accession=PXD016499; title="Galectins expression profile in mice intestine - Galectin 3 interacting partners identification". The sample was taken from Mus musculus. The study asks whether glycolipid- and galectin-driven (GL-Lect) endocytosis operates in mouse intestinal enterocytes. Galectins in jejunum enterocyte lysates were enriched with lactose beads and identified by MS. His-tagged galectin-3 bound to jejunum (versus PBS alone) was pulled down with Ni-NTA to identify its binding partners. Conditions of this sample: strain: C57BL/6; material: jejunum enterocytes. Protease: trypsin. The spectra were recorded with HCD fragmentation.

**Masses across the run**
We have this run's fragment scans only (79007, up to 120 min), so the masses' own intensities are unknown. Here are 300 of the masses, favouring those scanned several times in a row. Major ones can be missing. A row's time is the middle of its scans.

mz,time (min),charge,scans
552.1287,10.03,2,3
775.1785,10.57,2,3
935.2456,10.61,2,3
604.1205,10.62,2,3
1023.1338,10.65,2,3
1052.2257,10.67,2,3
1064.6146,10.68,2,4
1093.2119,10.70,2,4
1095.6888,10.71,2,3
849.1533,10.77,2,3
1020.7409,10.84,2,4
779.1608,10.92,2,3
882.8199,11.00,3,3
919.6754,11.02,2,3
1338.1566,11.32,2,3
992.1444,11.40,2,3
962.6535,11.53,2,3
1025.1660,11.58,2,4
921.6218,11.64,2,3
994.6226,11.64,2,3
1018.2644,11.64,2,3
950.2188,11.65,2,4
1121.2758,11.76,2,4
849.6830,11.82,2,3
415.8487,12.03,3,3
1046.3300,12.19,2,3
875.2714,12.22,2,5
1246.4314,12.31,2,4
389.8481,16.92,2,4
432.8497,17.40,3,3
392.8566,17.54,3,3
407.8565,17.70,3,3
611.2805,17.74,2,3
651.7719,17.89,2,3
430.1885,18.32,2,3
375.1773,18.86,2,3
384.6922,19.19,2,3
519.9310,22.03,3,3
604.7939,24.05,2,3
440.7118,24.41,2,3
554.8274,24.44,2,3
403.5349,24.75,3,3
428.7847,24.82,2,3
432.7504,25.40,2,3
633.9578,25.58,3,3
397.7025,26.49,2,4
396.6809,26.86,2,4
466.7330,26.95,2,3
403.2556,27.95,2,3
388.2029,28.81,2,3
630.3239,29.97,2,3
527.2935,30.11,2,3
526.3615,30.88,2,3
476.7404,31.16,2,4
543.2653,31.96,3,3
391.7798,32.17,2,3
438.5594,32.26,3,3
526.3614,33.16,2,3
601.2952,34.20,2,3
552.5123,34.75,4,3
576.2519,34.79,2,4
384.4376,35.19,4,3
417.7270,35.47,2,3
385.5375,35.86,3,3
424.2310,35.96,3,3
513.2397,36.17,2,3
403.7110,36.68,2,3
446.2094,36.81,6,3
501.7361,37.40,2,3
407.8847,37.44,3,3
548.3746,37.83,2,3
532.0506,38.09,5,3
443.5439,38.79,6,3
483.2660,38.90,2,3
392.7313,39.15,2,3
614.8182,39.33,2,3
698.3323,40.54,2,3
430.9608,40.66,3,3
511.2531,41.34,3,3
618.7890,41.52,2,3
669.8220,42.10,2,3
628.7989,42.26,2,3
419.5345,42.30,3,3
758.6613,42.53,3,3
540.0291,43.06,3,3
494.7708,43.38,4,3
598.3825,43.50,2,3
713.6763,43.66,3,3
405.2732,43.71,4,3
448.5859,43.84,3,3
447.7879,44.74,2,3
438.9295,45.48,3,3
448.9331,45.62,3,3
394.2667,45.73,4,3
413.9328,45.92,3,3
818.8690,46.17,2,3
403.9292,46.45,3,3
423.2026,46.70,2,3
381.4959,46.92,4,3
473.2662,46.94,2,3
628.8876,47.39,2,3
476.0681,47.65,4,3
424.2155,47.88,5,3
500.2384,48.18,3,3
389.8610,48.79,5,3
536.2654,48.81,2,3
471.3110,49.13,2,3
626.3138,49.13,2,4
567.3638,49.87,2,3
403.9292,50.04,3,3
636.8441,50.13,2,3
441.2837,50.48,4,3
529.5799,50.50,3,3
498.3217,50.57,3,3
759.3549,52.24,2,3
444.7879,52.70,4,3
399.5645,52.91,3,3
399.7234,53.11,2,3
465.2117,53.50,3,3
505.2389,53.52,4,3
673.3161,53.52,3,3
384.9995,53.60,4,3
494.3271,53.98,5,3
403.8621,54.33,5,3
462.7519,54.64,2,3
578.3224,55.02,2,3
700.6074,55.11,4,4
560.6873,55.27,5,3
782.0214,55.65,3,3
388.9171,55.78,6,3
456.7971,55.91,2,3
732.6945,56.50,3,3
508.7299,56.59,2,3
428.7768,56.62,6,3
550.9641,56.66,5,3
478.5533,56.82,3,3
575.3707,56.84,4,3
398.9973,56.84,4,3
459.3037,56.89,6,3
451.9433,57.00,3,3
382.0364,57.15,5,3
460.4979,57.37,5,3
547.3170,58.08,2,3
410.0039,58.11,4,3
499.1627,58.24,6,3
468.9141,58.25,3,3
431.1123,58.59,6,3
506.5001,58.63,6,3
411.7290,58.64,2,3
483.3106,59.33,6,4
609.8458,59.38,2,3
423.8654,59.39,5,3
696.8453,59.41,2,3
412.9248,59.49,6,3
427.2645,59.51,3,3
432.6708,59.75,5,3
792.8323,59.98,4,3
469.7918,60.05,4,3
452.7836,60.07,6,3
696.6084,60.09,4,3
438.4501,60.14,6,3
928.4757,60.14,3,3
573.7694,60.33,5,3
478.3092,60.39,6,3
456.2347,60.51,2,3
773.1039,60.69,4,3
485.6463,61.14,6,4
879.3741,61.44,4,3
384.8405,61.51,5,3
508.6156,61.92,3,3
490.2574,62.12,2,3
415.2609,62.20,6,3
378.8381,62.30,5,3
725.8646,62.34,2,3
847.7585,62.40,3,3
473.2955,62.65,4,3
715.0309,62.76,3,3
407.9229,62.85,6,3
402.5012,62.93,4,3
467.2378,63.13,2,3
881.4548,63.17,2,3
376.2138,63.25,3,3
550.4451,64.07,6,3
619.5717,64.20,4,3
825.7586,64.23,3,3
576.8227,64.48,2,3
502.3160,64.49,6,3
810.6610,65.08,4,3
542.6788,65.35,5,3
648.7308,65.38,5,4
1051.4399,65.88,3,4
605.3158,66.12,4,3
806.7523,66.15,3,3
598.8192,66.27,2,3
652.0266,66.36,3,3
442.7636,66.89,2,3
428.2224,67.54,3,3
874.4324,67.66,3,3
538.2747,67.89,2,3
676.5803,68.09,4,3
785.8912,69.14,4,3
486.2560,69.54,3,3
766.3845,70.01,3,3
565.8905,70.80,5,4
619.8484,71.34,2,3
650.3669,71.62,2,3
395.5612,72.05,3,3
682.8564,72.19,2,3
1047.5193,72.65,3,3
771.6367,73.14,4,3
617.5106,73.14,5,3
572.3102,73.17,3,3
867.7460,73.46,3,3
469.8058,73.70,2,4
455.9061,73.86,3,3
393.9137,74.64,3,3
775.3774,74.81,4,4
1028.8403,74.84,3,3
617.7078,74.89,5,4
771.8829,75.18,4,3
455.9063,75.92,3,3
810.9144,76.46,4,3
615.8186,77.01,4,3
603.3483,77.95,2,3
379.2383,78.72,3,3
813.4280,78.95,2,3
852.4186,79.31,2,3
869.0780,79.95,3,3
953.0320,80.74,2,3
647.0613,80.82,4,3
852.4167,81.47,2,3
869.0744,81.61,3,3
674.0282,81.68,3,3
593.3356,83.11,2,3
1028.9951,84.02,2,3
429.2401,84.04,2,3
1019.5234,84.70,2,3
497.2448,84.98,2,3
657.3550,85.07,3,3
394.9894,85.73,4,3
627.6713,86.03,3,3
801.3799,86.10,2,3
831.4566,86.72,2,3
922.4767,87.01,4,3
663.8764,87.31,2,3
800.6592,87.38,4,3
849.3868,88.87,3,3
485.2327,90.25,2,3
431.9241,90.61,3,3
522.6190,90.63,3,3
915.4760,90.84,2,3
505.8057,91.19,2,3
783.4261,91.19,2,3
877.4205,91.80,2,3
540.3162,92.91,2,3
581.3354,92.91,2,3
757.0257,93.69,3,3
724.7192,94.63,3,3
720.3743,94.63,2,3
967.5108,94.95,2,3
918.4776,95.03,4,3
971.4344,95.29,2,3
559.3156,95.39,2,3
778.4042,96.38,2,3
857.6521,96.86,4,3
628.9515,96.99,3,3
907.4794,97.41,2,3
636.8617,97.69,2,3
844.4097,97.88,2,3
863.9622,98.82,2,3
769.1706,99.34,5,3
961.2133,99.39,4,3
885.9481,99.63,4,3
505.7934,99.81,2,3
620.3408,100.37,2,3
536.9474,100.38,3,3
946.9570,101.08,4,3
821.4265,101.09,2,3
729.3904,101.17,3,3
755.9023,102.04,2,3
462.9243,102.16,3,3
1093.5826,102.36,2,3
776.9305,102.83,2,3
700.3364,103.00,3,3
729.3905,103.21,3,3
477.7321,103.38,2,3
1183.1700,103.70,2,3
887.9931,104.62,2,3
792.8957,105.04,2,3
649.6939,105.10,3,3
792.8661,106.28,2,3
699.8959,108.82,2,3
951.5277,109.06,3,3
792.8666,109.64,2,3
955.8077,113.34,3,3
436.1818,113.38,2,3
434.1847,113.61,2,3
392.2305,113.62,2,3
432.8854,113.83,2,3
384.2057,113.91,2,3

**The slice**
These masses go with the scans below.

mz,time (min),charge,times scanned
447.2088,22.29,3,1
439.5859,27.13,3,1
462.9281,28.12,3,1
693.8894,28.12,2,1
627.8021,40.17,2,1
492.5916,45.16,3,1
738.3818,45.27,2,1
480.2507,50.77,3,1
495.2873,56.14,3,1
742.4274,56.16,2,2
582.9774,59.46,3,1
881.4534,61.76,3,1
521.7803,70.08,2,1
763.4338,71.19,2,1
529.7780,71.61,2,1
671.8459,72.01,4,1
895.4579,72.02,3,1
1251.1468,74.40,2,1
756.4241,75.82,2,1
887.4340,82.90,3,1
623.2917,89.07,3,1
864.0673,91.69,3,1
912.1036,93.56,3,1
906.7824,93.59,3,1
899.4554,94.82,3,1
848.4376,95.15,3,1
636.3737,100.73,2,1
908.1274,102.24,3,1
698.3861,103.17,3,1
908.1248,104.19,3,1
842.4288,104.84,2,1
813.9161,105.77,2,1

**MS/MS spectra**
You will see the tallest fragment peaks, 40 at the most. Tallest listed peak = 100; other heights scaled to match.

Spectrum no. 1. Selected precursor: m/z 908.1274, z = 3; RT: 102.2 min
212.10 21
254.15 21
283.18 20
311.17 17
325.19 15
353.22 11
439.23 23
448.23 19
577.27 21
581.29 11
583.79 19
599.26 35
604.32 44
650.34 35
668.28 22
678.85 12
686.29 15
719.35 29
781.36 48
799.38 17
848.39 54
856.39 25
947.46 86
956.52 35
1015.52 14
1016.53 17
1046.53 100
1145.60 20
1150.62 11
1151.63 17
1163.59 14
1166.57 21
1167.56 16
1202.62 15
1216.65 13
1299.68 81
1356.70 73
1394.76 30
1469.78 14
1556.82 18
Best hit: (+26.02)-IGQNC(+57.02)SIGPNVSLGPGVVVEDGVC(+57.02)IR
Reliability: 90%
Lower-ranked matches: none found
Marked peaks:
- y9, 1046.53
- y8, 947.46
- y12, 1299.68
- y13, 1356.70
- y7, 848.39
- b7-H2O, 781.36
- y5, 604.32
- b5, 599.26
- y12++, 650.34
- y6, 719.35
- b8, 856.39
- b4, 439.23
- b6-H2O, 668.28
- internal PN, 212.10
- b11, 1166.57
- internal PGV, 254.15
- y10, 1145.60
- y3, 448.23
- y15, 1556.82
- b7, 799.38
- internal PNV, 311.17
- y11, 1202.62
- b6, 686.29
- b3, 325.19
- y14, 1469.78
- y13++, 678.85
- internal PGVV, 353.22

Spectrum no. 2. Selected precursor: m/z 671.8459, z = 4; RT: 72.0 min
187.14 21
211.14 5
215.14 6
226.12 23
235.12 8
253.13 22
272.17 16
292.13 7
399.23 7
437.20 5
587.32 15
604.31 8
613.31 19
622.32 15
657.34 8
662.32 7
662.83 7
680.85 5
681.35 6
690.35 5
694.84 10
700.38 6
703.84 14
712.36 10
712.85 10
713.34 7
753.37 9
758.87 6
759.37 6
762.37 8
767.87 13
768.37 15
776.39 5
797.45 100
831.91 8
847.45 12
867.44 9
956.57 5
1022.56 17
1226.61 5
Best hit: (+42.01)-LGHSPPHVQFTYQQPQPLSVEPR
Reliability: 25%
Lower-ranked matches: anything else, 75%
Marked peaks:
- y7, 797.45
- internal QP, 226.12
- b6-H2O, 613.31
- y9, 1022.56
- y2, 272.17
- b7, 768.37
- y5, 587.32
- b11++, 622.32
- b12++, 703.84
- b13++, 767.87
- b12-H2O++, 694.84
- b8, 867.44
- b14++, 831.91
- internal PH, 235.12
- y7++, 399.23
- internal YQ, 292.13
- b17+++, 662.32
- b13-H2O++ 13C, 759.37
- b13-H2O++, 758.87
- internal PL, 211.14
- b11-NH3, 1226.61

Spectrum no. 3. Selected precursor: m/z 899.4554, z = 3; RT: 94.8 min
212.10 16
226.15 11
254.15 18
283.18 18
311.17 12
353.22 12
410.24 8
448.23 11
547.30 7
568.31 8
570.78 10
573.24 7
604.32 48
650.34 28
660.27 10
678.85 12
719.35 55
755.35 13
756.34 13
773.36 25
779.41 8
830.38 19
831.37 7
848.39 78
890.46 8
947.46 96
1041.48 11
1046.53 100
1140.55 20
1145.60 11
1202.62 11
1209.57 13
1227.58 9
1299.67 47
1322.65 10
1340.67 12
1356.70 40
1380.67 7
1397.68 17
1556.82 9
Against scan 1, the neutral mass is about 26.02 Da lighter. Recurring here: scan 1's y9, y10, y11, y12, y12++, y13, y13++ and y15. Moved by the same mass: that scan's b5 to 573.24, b6 to 660.27, b7 to 773.36, b8 to 830.38, b11 to 1140.55.
Best hit: IGQNC(+57.02)SIGPNVSLGPGVVVEDGVC(+57.02)IR
Reliability: 99%
Lower-ranked matches: none found
Marked peaks:
- y9, 1046.53
- y8, 947.46
- y7, 848.39
- y6, 719.35
- y5, 604.32
- y12, 1299.67
- y13, 1356.70
- y12++, 650.34
- b7, 773.36
- b11, 1140.55
- b8, 830.38
- internal PGV, 254.15
- b14, 1397.68
- internal PN, 212.10
- b7-H2O, 755.35
- b12-H2O, 1209.57
- b7-NH3, 756.34
- internal PGVV, 353.22
- y13++, 678.85
- b13, 1340.67
- internal PNV, 311.17
- y3, 448.23
- b10, 1041.48
- y10, 1145.60
- y11, 1202.62
- b13-H2O, 1322.65
- b6, 660.27
- b12, 1227.58
- y15, 1556.82
- internal PNVSLG, 568.31
- b14-NH3, 1380.67
- y4, 547.30
- b5, 573.24
- y7-NH3, 831.37

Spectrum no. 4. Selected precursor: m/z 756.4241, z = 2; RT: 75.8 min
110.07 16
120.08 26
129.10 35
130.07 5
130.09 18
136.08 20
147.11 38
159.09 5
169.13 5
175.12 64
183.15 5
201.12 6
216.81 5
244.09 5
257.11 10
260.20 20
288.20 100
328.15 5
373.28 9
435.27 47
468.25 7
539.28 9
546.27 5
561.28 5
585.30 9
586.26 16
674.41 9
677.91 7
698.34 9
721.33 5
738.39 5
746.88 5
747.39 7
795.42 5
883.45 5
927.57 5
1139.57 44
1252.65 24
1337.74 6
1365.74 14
Best hit: (+27.99)-EVATRPLTQDLLK
Reliability: 85%
Lower-ranked matches: anything else, 15%
Marked peaks:
- b10, 1139.57
- y1, 147.11
- y1-H2O, 129.10
- b11, 1252.65
- y2, 260.20
- y1-NH3, 130.09
- b12, 1365.74
- b2, 257.11
- y3, 373.28
- b5, 585.30
- y12++, 677.91
- a12, 1337.74
- b3, 328.15
- b10-H2O++, 561.28

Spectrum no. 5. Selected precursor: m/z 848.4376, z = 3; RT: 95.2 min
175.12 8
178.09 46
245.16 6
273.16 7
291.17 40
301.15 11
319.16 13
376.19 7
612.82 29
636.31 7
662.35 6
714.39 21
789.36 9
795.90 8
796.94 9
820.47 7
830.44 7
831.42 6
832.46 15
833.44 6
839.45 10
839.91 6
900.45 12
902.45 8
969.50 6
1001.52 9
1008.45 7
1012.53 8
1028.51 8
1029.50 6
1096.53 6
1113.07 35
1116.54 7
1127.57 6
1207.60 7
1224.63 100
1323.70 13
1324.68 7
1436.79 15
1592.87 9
Best hit: (+42.01)-YLGGSSC(+57.02)IAGVLVPVQGEPGRQEK
Reliability: 80%
Lower-ranked matches: anything else, 20%
Marked peaks:
- y11, 1224.63
- a1, 178.09
- a2, 291.17
- y22++, 1113.07
- y11++, 612.82
- y6, 714.39
- y16++, 832.46
- y13, 1436.79
- y12, 1323.70
- b2, 319.16
- y8, 900.45
- b2-H2O, 301.15
- y15++, 796.94
- y15, 1592.87
- y19++, 1012.53
- y9, 1028.51
- b10, 1008.45
- b3, 376.19
- y11-NH3, 1207.60
- y12++, 662.35
- y10, 1127.57

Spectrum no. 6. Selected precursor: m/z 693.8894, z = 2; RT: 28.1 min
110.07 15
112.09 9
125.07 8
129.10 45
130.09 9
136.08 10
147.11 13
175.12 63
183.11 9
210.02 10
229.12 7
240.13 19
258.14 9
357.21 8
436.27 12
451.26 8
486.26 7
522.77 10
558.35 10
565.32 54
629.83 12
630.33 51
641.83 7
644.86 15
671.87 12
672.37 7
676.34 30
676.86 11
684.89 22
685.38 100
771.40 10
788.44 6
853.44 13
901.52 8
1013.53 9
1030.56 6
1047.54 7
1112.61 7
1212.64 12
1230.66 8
Best hit: KEVELTEINRR
Reliability: 99%
Lower-ranked matches: none found
Marked peaks:
- parent-NH3++, 685.38
- y1, 175.12
- y9++, 565.32
- b2-H2O, 240.13
- y10++, 629.83
- y4, 558.35
- y8-NH3, 1013.53
- b2, 258.14
- immonium R-NH3, 112.09
- y7++, 451.26
- y7, 901.52
- b3, 357.21
- b4, 486.26
- y9-NH3, 1112.61
- internal EV, 229.12
- y6, 788.44
- y8, 1030.56

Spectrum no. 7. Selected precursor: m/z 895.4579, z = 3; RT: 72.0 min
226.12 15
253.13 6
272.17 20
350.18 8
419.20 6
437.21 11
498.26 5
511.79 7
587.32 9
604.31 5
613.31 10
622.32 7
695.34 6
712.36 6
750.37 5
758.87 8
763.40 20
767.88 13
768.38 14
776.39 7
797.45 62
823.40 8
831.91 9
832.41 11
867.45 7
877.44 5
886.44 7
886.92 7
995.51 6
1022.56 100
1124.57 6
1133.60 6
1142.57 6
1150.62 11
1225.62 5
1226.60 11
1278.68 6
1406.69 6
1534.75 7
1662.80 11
Best hit: (+42.01)-LGHSPPHVQFTYQQPQPLSVEPR
Reliability: 85%
Lower-ranked matches: anything else, 15%
Marked peaks:
- y9, 1022.56
- y7, 797.45
- y13-NH3++, 763.40
- y2, 272.17
- internal QP, 226.12
- b7, 768.38
- b13++, 767.88
- y10, 1150.62
- b14, 1662.80
- b4, 437.21
- b14++ 13C, 832.41
- b11-NH3, 1226.60
- b6-H2O, 613.31
- b14++, 831.91
- y5, 587.32
- b14-NH3++, 823.40
- b3, 350.18
- b13-H2O++, 758.87
- b8, 867.45
- b13, 1534.75
- b11++, 622.32
- y9++, 511.79
- y19++, 1124.57
- y12-H2O++, 712.36
- b10, 1142.57
- y11, 1278.68
- b4-H2O, 419.20
- b9, 995.51
- b12, 1406.69
- b12-NH3++, 695.34
- y10-NH3, 1133.60
- b11-H2O, 1225.62
- b9++, 498.26
- b7-H2O, 750.37

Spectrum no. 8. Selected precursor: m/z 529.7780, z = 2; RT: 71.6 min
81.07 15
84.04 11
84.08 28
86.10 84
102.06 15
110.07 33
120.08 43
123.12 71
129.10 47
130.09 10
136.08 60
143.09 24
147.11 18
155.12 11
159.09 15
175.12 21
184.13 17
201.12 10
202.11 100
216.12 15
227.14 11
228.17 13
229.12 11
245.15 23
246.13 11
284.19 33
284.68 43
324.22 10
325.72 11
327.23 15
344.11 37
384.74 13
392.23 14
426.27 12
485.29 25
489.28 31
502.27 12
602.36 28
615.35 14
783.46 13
Best hit: (+42.01)-DGEIIGLSGR
Reliability: 35%
Lower-ranked matches: anything else, 65%
Marked peaks:
- immonium L/I, 86.10
- b3, 344.11
- y5, 489.28
- y6, 602.36
- y1, 175.12
- immonium E, 102.06
- immonium E-H2O, 84.04

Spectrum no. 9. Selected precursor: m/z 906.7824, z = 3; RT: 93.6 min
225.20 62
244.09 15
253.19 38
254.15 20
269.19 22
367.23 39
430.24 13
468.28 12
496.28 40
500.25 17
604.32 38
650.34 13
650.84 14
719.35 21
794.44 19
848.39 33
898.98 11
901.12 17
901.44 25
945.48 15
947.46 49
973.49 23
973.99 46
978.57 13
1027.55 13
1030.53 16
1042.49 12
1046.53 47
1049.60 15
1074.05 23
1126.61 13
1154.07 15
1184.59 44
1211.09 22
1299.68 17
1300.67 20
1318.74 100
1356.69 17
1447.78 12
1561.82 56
Best hit: no reliable match

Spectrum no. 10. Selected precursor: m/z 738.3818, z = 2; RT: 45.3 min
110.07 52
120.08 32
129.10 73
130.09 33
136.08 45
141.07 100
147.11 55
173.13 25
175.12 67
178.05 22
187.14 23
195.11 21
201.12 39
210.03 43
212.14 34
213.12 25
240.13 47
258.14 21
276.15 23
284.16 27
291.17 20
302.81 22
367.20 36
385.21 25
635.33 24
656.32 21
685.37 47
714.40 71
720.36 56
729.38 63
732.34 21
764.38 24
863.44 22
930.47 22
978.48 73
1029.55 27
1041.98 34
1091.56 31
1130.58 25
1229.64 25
Best hit: (+42.01)-LGATIDVEHSHVR
Reliability: 80%
Lower-ranked matches: anything else, 20%
Marked peaks:
- b9, 978.48
- y1, 175.12
- parent-H2O++, 729.38
- immonium H, 110.07
- b4-H2O, 367.20
- y9, 1091.56
- b3, 284.16
- b2, 213.12
- b4, 385.21
- y6, 764.38
- y5, 635.33
- y7, 863.44
- b2-H2O, 195.11

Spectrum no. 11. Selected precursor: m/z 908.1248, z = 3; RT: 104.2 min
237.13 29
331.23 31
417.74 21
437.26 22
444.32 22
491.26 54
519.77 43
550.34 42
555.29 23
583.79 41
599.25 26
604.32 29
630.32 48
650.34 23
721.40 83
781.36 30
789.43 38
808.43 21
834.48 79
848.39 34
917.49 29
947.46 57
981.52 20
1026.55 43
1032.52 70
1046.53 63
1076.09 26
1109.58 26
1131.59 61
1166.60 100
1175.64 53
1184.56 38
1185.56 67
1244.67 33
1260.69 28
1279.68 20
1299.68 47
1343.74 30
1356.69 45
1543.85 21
Best hit: (+26.02)-IGQNC(+57.02)SIGPNVSLGPGVVVEDGVC(+57.02)IR
Reliability: 35%
Lower-ranked matches: anything else, 65%
Marked peaks:
- y9, 1046.53
- y8, 947.46
- y12, 1299.68
- y13, 1356.69
- y7, 848.39
- b7-H2O, 781.36
- y5, 604.32
- b5, 599.25
- y12++, 650.34

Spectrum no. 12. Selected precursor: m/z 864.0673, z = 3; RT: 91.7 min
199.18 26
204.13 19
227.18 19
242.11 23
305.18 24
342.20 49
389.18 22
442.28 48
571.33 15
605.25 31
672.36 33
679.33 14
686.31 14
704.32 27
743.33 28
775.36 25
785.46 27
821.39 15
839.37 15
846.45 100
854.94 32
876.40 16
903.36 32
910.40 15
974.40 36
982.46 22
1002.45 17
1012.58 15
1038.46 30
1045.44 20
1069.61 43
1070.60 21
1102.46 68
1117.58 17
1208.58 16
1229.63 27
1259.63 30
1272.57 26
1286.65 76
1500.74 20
Best hit: (+42.01)-QAFTDVATGSLGQGLGAAC(+57.02)GM(+15.99)AYTGK
Reliability: 90%
Lower-ranked matches: none found
Marked peaks:
- y11, 1102.46
- y9, 974.40
- y8, 903.36
- b5, 605.25
- y11-CH4SO, 1038.46
- y7, 743.33
- b6, 704.32
- y13, 1272.57
- b7, 775.36
- y3, 305.18
- b2, 242.11
- b3, 389.18
- y10, 1045.44
- y2, 204.13
- b10-H2O, 1002.45
- y13-CH4SO, 1208.58
- b8, 876.40
- y9-CH4SO, 910.40
- y6, 686.31

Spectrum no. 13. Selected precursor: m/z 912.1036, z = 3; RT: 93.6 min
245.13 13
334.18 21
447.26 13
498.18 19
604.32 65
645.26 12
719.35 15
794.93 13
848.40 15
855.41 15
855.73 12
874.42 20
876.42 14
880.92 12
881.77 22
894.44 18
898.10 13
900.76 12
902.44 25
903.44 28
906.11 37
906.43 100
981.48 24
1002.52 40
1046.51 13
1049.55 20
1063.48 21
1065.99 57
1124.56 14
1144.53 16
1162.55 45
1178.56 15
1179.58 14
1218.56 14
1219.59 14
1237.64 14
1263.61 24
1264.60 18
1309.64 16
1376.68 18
Best hit: no peptide assigned

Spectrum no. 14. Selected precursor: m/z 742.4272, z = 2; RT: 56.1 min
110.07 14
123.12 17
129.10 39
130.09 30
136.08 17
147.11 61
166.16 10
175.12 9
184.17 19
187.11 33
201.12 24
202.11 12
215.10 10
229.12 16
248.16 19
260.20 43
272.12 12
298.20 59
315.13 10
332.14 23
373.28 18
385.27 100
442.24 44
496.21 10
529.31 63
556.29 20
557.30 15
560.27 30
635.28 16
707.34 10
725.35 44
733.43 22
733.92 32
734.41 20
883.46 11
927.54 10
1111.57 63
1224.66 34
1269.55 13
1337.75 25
Compared with scan 4, this peptide measures about 27.99 Da lighter. Recurring here: scan 4's y1, y2 and y3. Shifted by that mass: scan 4's b2 to 229.12, b5 to 557.30, b10 to 1111.57, b11 to 1224.66, b12 to 1337.75.
Best hit: EVATRPLTQDLLK
Reliability: 90%
Lower-ranked matches: none found
Marked peaks:
- a5, 529.31
- b10, 1111.57
- y1, 147.11
- y2, 260.20
- y1-H2O, 129.10
- b11, 1224.66
- parent-NH3++, 733.92
- y1-NH3, 130.09
- b12, 1337.75
- a2, 201.12
- parent-H2O++, 733.43
- b10++, 556.29
- y3, 373.28
- b2, 229.12
- b5, 557.30
- y8, 927.54

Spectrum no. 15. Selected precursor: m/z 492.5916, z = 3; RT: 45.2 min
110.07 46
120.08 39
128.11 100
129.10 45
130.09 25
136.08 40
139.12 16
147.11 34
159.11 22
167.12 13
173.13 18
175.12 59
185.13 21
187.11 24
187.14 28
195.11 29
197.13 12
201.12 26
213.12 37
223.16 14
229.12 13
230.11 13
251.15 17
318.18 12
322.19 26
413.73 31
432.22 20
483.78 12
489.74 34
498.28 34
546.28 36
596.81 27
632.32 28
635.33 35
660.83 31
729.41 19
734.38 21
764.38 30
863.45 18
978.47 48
Best hit: (+42.01)-LGATIDVEHSHVR
Reliability: 80%
Lower-ranked matches: anything else, 20%
Marked peaks:
- a1, 128.11
- y1, 175.12
- immonium H, 110.07
- b2, 213.12
- y9++, 546.28
- y5, 635.33
- b9++, 489.74
- y4, 498.28
- y12++, 660.83
- y6, 764.38
- b2-H2O, 195.11
- y11++, 632.32
- y10++, 596.81
- internal ID-CO, 201.12
- a2, 185.13
- y7++, 432.22
- y7, 863.45
- internal GAT, 230.11
- internal ID, 229.12
- y5++, 318.18

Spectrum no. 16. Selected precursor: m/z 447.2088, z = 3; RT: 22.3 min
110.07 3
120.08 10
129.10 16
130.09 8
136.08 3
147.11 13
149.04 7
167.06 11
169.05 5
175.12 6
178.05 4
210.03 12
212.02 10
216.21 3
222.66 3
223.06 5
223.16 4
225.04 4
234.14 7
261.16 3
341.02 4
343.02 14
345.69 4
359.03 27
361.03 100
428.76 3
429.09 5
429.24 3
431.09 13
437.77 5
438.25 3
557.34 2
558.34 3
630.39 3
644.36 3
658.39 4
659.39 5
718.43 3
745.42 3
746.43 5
Best hit: FTENDSEKVDR
Reliability: 60%
Lower-ranked matches: anything else, 40%
Marked peaks:
- immonium F, 120.08
- y1, 175.12

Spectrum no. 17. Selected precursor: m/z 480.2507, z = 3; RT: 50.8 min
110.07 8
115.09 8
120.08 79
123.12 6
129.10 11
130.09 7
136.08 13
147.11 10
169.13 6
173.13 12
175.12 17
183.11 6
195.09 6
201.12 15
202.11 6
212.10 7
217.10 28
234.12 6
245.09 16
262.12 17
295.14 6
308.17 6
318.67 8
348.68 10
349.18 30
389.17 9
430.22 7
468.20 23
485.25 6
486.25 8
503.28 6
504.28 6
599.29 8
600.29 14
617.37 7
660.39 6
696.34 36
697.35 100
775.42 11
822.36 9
Best hit: GHLC(+57.02)PVDTGLIEK
Reliability: 90%
Lower-ranked matches: none found
Marked peaks:
- b4, 468.20
- y7, 775.42
- y1-H2O, 129.10
- y1, 147.11
- immonium H, 110.07
- y1-NH3, 130.09
- b3, 308.17
- b2, 195.09
- y6, 660.39

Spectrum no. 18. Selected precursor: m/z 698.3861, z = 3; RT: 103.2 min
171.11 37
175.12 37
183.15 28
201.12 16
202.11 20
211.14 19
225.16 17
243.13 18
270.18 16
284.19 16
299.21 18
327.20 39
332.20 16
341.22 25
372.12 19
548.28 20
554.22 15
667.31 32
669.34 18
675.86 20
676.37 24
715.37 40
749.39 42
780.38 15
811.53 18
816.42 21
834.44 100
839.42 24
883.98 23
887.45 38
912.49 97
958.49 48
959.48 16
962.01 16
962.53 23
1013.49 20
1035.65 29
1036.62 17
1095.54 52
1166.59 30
Best hit: GLVGVGLFALAHAAFSAAQHR
Reliability: 99%
Lower-ranked matches: none found
Marked peaks:
- y16++, 834.44
- y18++, 912.49
- y10, 1095.54
- y9, 958.49
- y14++, 749.39
- b4, 327.20
- y8, 887.45
- y1, 175.12
- b2, 171.11
- y11, 1166.59
- y13++ 13C, 676.37
- y17++, 883.98
- y7, 816.42
- y10++, 548.28
- y13++, 675.86
- y6, 669.34
- a4, 299.21
- b3, 270.18
- internal LFA, 332.20
- y19++, 962.01

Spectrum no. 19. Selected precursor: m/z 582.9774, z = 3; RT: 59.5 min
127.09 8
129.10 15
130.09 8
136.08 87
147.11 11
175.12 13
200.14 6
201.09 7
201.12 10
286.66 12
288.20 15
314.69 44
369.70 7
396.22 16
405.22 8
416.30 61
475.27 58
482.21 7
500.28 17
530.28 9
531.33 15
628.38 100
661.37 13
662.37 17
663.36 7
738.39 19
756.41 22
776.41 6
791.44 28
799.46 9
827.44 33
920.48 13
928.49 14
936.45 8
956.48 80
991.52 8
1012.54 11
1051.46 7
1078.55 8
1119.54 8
Best hit: (+42.01)-RLYPPSAEYPDLRK
Reliability: 75%
Lower-ranked matches: anything else, 25%
Marked peaks:
- y5, 628.38
- immonium Y, 136.08
- b8, 956.48
- y3, 416.30
- b3, 475.27
- y5++, 314.69
- b7, 827.44
- y6, 791.44
- b6, 756.41
- b6-H2O, 738.39
- y6++, 396.22
- y4, 531.33
- y1-H2O, 129.10
- a8, 928.49
- y7, 920.48
- b4++, 286.66
- y1, 147.11
- b9, 1119.54
- y8, 991.52
- b7-H2O++, 405.22
- y9, 1078.55
- y1-NH3, 130.09
- internal AE, 201.09
- b6-H2O++, 369.70
- y3-NH3++, 200.14

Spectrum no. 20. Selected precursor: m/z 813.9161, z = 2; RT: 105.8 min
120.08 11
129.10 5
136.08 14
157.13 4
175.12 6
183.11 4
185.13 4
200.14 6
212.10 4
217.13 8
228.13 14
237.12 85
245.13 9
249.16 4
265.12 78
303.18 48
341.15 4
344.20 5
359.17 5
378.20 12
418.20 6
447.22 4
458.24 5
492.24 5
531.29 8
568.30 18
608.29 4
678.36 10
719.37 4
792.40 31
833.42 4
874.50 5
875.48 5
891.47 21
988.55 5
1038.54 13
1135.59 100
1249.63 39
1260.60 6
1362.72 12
Best hit: TYINPFVNFLDQR
Reliability: 99%
Lower-ranked matches: none found
Marked peaks:
- y9, 1135.59
- a2, 237.12
- b2, 265.12
- y2, 303.18
- y10, 1249.63
- y6, 792.40
- y7, 891.47
- y9++, 568.30
- internal IN, 228.13
- immonium Y, 136.08
- y8, 1038.54
- b3, 378.20
- y11, 1362.72
- immonium F, 120.08
- y5, 678.36
- internal PF, 245.13
- y4, 531.29
- internal PF-CO, 217.13
- y1, 175.12
- internal IN-CO, 200.14
- y3, 418.20
- b4, 492.24
- internal NPFV, 458.24
- internal PFV, 344.20
- internal NPF, 359.17
- internal NP, 212.10

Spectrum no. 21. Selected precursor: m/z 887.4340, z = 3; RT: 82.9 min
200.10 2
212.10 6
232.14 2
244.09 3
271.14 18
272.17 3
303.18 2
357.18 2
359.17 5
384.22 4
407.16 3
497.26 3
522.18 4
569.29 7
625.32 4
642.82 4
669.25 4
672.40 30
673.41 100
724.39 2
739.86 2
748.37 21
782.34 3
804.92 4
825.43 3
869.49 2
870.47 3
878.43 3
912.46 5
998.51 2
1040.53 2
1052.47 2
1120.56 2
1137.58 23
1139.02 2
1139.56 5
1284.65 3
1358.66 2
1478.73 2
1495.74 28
Best hit: AAQIFDYNEIPNFPQSTVQGHAGR
Reliability: 99%
Lower-ranked matches: none found
Marked peaks:
- y14, 1495.74
- y11, 1137.58
- y14++, 748.37
- b3, 271.14
- y11++, 569.29
- internal PN, 212.10
- internal PNF, 359.17
- y9, 912.46
- internal DYNE, 522.18
- b4, 384.22
- y15++, 804.92
- y6, 625.32
- y12++, 642.82
- y5, 497.26
- internal NE, 244.09
- y12, 1284.65
- y8, 825.43
- internal YNE, 407.16
- y7, 724.39
- b9, 1052.47
- b12-H2O, 1358.66
- y14-NH3++, 739.86
- y11-NH3, 1120.56
- internal NEI, 357.18
- y3, 303.18
- y10, 1040.53
- internal AQ, 200.10
- y2, 232.14

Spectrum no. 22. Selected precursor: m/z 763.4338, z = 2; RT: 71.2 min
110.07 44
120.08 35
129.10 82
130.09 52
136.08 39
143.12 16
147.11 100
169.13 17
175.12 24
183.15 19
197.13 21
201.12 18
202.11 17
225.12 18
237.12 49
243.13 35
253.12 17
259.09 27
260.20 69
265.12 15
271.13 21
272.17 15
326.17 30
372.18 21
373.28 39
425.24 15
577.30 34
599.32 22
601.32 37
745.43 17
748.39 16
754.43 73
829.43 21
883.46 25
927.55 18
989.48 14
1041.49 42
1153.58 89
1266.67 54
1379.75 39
Best hit: unassigned

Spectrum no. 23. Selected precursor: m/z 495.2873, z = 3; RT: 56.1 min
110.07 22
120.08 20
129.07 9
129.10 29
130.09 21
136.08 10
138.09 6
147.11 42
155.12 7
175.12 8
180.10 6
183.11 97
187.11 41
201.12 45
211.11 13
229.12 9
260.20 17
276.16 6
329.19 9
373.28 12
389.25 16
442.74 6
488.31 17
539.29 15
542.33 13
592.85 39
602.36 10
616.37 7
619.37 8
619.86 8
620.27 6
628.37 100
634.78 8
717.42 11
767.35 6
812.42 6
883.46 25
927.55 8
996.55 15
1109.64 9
Same neutral mass as scan 14, in a different charge state and at about the same time. The peaks in common include scan 14's b2, y1, y2, y3 and y8.
Best hit: EVATRPLTQDLLK
Reliability: 99%
Lower-ranked matches: none found
Marked peaks:
- y11++, 628.37
- a2, 201.12
- y1, 147.11
- y10++, 592.85
- y1-H2O, 129.10
- y1-NH3, 130.09
- y2, 260.20
- y4, 488.31
- b9, 996.55
- b5-H2O, 539.29
- b2-H2O, 211.11
- y9++, 542.33
- y3, 373.28
- y6, 717.42
- internal ATR, 329.19
- b2, 229.12
- y11-H2O++, 619.37
- y11-NH3++, 619.86
- y8, 927.55
- y5, 616.37

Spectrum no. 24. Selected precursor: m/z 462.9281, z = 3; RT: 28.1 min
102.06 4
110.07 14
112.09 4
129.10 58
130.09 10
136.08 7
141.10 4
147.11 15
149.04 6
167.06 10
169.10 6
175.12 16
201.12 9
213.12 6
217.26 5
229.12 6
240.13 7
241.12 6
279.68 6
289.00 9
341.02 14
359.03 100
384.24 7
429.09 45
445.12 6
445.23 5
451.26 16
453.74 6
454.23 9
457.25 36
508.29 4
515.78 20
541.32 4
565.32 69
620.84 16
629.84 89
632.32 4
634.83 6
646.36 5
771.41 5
The same neutral mass as scan 6, at another charge and at about the same time. The peaks in common include scan 6's y1, y7++, y9++ and y10++.
Best hit: KEVELTEINRR
Reliability: 99%
Lower-ranked matches: none found
Marked peaks:
- y10++, 629.84
- y9++, 565.32
- parent-NH3+++, 457.25
- y8++, 515.78
- y7++, 451.26
- y10-H2O++, 620.84
- y1, 175.12
- internal EV-CO, 201.12
- b2-H2O, 240.13
- internal EV, 229.12
- y4++, 279.68
- b2-NH3, 241.12
- y6-NH3, 771.41
- y4-NH3, 541.32
- immonium E, 102.06
- immonium R-NH3, 112.09

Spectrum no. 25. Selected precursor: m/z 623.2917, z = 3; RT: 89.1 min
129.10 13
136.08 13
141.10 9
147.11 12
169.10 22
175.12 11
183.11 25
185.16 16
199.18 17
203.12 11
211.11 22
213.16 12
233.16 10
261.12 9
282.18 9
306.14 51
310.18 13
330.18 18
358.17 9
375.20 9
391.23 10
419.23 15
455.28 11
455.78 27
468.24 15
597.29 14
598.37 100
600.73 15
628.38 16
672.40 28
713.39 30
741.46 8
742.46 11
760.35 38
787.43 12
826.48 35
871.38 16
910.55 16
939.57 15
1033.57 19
Best hit: SASEDFNSVIQQMAQGR
Reliability: 60%
Lower-ranked matches: anything else, 40%
Marked peaks:
- y1, 175.12

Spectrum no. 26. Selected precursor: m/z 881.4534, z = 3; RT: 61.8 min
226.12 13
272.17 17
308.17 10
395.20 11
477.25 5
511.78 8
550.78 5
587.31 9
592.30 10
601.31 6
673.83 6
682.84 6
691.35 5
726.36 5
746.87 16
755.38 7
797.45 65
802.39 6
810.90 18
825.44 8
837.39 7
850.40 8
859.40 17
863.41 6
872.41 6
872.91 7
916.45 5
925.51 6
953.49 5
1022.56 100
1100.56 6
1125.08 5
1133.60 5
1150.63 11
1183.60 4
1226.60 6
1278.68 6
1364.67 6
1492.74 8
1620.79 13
Compared with scan 7, the neutral mass is about 42.01 Da lighter. Shared peaks include scan 7's y2, y5, y7, y9, y9++, y10 and y11. Moved by the same mass, divided by the ion's charge: scan 7's b3 to 308.17, b4 to 395.20, b8 to 825.44, b9 to 953.49, b9++ to 477.25.
Best hit: LGHSPPHVQFTYQQPQPLSVEPR
Reliability: 99%
Lower-ranked matches: none found
Marked peaks:
- y9, 1022.56
- y7, 797.45
- b14++, 810.90
- y2, 272.17
- b13++, 746.87
- b14, 1620.79
- internal QP, 226.12
- b4, 395.20
- y10, 1150.63
- b3, 308.17
- b11-H2O++, 592.30
- y5, 587.31
- b13, 1492.74
- b8, 825.44
- y9++, 511.78
- b11++, 601.31
- b12, 1364.67
- y8, 925.51
- b12-H2O++, 673.83
- b12++, 682.84
- b10, 1100.56
- y11, 1278.68
- y10-NH3, 1133.60
- b9++, 477.25
- b9, 953.49
- b10++, 550.78
- b11-H2O, 1183.60

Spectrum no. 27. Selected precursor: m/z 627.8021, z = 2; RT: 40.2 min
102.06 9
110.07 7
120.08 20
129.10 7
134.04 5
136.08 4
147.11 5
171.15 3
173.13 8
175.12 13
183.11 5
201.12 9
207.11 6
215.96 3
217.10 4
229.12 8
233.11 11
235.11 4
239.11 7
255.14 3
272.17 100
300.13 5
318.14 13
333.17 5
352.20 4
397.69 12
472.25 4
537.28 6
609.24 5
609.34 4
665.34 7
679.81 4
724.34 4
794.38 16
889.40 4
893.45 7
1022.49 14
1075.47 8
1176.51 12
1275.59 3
Best hit: HTLGQQEVEVD
Reliability: 99%
Lower-ranked matches: none found
Marked peaks:
- b7, 794.38
- b9, 1022.49
- b7++, 397.69
- y2, 233.11
- immonium E, 102.06
- b8, 893.45
- b2, 239.11
- b6, 665.34
- immonium H, 110.07
- b5, 537.28
- b6++, 333.17
- y1, 134.04
- b3, 352.20

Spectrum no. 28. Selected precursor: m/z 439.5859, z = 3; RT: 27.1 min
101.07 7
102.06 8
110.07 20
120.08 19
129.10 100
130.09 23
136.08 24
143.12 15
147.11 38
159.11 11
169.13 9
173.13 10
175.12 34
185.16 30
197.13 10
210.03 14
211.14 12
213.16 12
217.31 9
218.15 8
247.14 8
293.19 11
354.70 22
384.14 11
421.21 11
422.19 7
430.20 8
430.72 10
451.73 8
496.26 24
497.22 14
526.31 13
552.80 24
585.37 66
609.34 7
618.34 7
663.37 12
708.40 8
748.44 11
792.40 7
Best hit: VLLAQEHHTLR
Reliability: 99%
Lower-ranked matches: none found
Marked peaks:
- y1, 175.12
- a2, 185.16
- y8++, 496.26
- y9++, 552.80
- immonium H, 110.07
- y4, 526.31
- b2, 213.16
- y5, 663.37
- y7-H2O++, 451.73
- immonium E, 102.06
- y10++, 609.34
- immonium Q, 101.07
- y6, 792.40

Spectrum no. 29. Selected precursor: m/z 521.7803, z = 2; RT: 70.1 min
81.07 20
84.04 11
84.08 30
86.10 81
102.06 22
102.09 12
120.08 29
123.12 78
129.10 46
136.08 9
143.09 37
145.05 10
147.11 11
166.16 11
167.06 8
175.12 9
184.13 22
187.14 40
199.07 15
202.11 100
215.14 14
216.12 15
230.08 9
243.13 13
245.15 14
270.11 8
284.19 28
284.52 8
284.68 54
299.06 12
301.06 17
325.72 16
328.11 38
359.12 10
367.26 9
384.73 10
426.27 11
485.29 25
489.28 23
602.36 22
Best hit: (+26.02)-DGEIIGLSGR
Reliability: 70%
Lower-ranked matches: anything else, 30%
Marked peaks:
- immonium L/I, 86.10
- b3, 328.11
- y5, 489.28
- immonium E, 102.06
- y6, 602.36
- b2, 199.07
- immonium E-H2O, 84.04
- y1, 175.12

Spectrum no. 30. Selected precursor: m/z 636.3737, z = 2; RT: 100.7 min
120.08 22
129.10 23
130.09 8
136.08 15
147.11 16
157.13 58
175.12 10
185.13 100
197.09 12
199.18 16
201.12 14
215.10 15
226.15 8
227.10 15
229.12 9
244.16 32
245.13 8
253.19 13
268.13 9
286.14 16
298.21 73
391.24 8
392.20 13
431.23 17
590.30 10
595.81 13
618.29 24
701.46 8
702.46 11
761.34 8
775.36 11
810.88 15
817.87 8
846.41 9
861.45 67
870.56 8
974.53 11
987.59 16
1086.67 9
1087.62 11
Best hit: AILLPEPFFPK
Reliability: 99%
Lower-ranked matches: none found
Marked peaks:
- b2, 185.13
- b3, 298.21
- y7, 861.45
- a2, 157.13
- y2, 244.16
- internal PEPFF, 618.29
- y1-H2O, 129.10
- immonium F, 120.08
- y7++, 431.23
- y1, 147.11
- internal PE, 227.10
- internal PFF, 392.20
- y8, 974.53
- y9, 1087.62
- y2-H2O, 226.15
- y3, 391.24
- y1-NH3, 130.09
- internal PF, 245.13

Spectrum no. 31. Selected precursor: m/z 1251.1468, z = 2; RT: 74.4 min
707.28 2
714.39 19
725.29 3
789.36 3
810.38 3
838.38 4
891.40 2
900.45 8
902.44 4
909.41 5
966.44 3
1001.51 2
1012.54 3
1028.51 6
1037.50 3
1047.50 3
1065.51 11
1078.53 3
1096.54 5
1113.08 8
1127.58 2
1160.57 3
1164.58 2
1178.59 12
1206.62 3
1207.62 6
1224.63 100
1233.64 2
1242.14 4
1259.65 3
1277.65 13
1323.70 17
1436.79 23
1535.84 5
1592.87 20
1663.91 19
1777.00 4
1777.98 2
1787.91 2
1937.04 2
Best hit: YLGGSSC(+57.02)IAGVLVPVQGEPGRQEK
Reliability: 99%
Lower-ranked matches: none found
Marked peaks:
- y11, 1224.63
- y13, 1436.79
- y15, 1592.87
- y6, 714.39
- y16, 1663.91
- y12, 1323.70
- b13, 1277.65
- b12, 1178.59
- b11, 1065.51
- y8, 900.45
- y22++, 1113.08
- y11-NH3, 1207.62
- y9, 1028.51
- y14, 1535.84
- b9, 909.41
- b8, 838.38
- parent-H2O++, 1242.14
- y17, 1777.00
- b12-H2O, 1160.57
- b13-H2O, 1259.65
- b11-H2O, 1047.50
- b7, 725.29
- b10, 966.44
- a11, 1037.50
- y11-H2O, 1206.62
- a8, 810.38
- y19++, 1012.54
- y18, 1937.04
- b9-H2O, 891.40
- b7-H2O, 707.28
- y10, 1127.58
- b18, 1787.91

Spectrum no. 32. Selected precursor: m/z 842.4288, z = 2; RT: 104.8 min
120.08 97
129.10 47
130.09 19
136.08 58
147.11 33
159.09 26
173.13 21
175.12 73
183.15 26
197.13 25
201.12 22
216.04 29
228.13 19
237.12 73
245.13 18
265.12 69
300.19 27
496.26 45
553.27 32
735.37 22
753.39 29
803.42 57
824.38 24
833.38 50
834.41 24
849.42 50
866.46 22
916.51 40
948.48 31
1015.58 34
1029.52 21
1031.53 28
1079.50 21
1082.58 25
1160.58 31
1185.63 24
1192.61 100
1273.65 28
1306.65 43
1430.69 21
Relative to scan 20, the neutral mass is about 57.03 Da heavier. Shared peaks include scan 20's b2 and y1. Shifted by that mass: that scan's y5 to 735.37, y6 to 849.42, y7 to 948.48, y9 to 1192.61, y10 to 1306.65.
Best hit: TYINPFVNFLD(+57.02)QR
Reliability: 70%
Lower-ranked matches: anything else, 30%
Marked peaks:
- y9, 1192.61
- immonium F, 120.08
- y1, 175.12
- a2, 237.12
- b2, 265.12
- immonium Y, 136.08
- y6, 849.42
- y10, 1306.65
- y7, 948.48
- y5, 735.37
- b9-NH3, 1079.50
- internal IN, 228.13
- internal PF, 245.13

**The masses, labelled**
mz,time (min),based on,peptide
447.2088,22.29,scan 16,FTENDSEKVDR (uncertain)
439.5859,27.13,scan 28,VLLAQEHHTLR
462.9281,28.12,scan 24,KEVELTEINRR
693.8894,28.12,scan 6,KEVELTEINRR
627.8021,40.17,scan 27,HTLGQQEVEVD
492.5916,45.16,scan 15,(+42.01)-LGATIDVEHSHVR (uncertain)
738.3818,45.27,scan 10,(+42.01)-LGATIDVEHSHVR (uncertain)
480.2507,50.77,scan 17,GHLC(+57.02)PVDTGLIEK
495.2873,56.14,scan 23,EVATRPLTQDLLK
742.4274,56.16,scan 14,EVATRPLTQDLLK
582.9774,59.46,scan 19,(+42.01)-RLYPPSAEYPDLRK (uncertain)
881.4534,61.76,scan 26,LGHSPPHVQFTYQQPQPLSVEPR
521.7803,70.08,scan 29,(+26.02)-DGEIIGLSGR (uncertain)
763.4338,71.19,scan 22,not assigned
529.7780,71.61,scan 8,(+42.01)-DGEIIGLSGR (only a guess)
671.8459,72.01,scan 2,(+42.01)-LGHSPPHVQFTYQQPQPLSVEPR (only a guess)
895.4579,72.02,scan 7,(+42.01)-LGHSPPHVQFTYQQPQPLSVEPR
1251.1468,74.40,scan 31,YLGGSSC(+57.02)IAGVLVPVQGEPGRQEK
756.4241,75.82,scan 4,(+27.99)-EVATRPLTQDLLK
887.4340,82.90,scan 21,AAQIFDYNEIPNFPQSTVQGHAGR
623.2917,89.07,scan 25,SASEDFNSVIQQMAQGR (uncertain)
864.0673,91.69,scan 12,(+42.01)-QAFTDVATGSLGQGLGAAC(+57.02)GM(+15.99)AYTGK
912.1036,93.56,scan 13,not assigned
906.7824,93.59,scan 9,not assigned
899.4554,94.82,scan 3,IGQNC(+57.02)SIGPNVSLGPGVVVEDGVC(+57.02)IR
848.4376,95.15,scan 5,(+42.01)-YLGGSSC(+57.02)IAGVLVPVQGEPGRQEK (uncertain)
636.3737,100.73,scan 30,AILLPEPFFPK
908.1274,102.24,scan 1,(+26.02)-IGQNC(+57.02)SIGPNVSLGPGVVVEDGVC(+57.02)IR
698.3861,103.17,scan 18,GLVGVGLFALAHAAFSAAQHR
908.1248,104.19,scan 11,(+26.02)-IGQNC(+57.02)SIGPNVSLGPGVVVEDGVC(+57.02)IR (only a guess)
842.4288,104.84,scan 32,TYINPFVNFLD(+57.02)QR (uncertain)
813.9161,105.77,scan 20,TYINPFVNFLDQR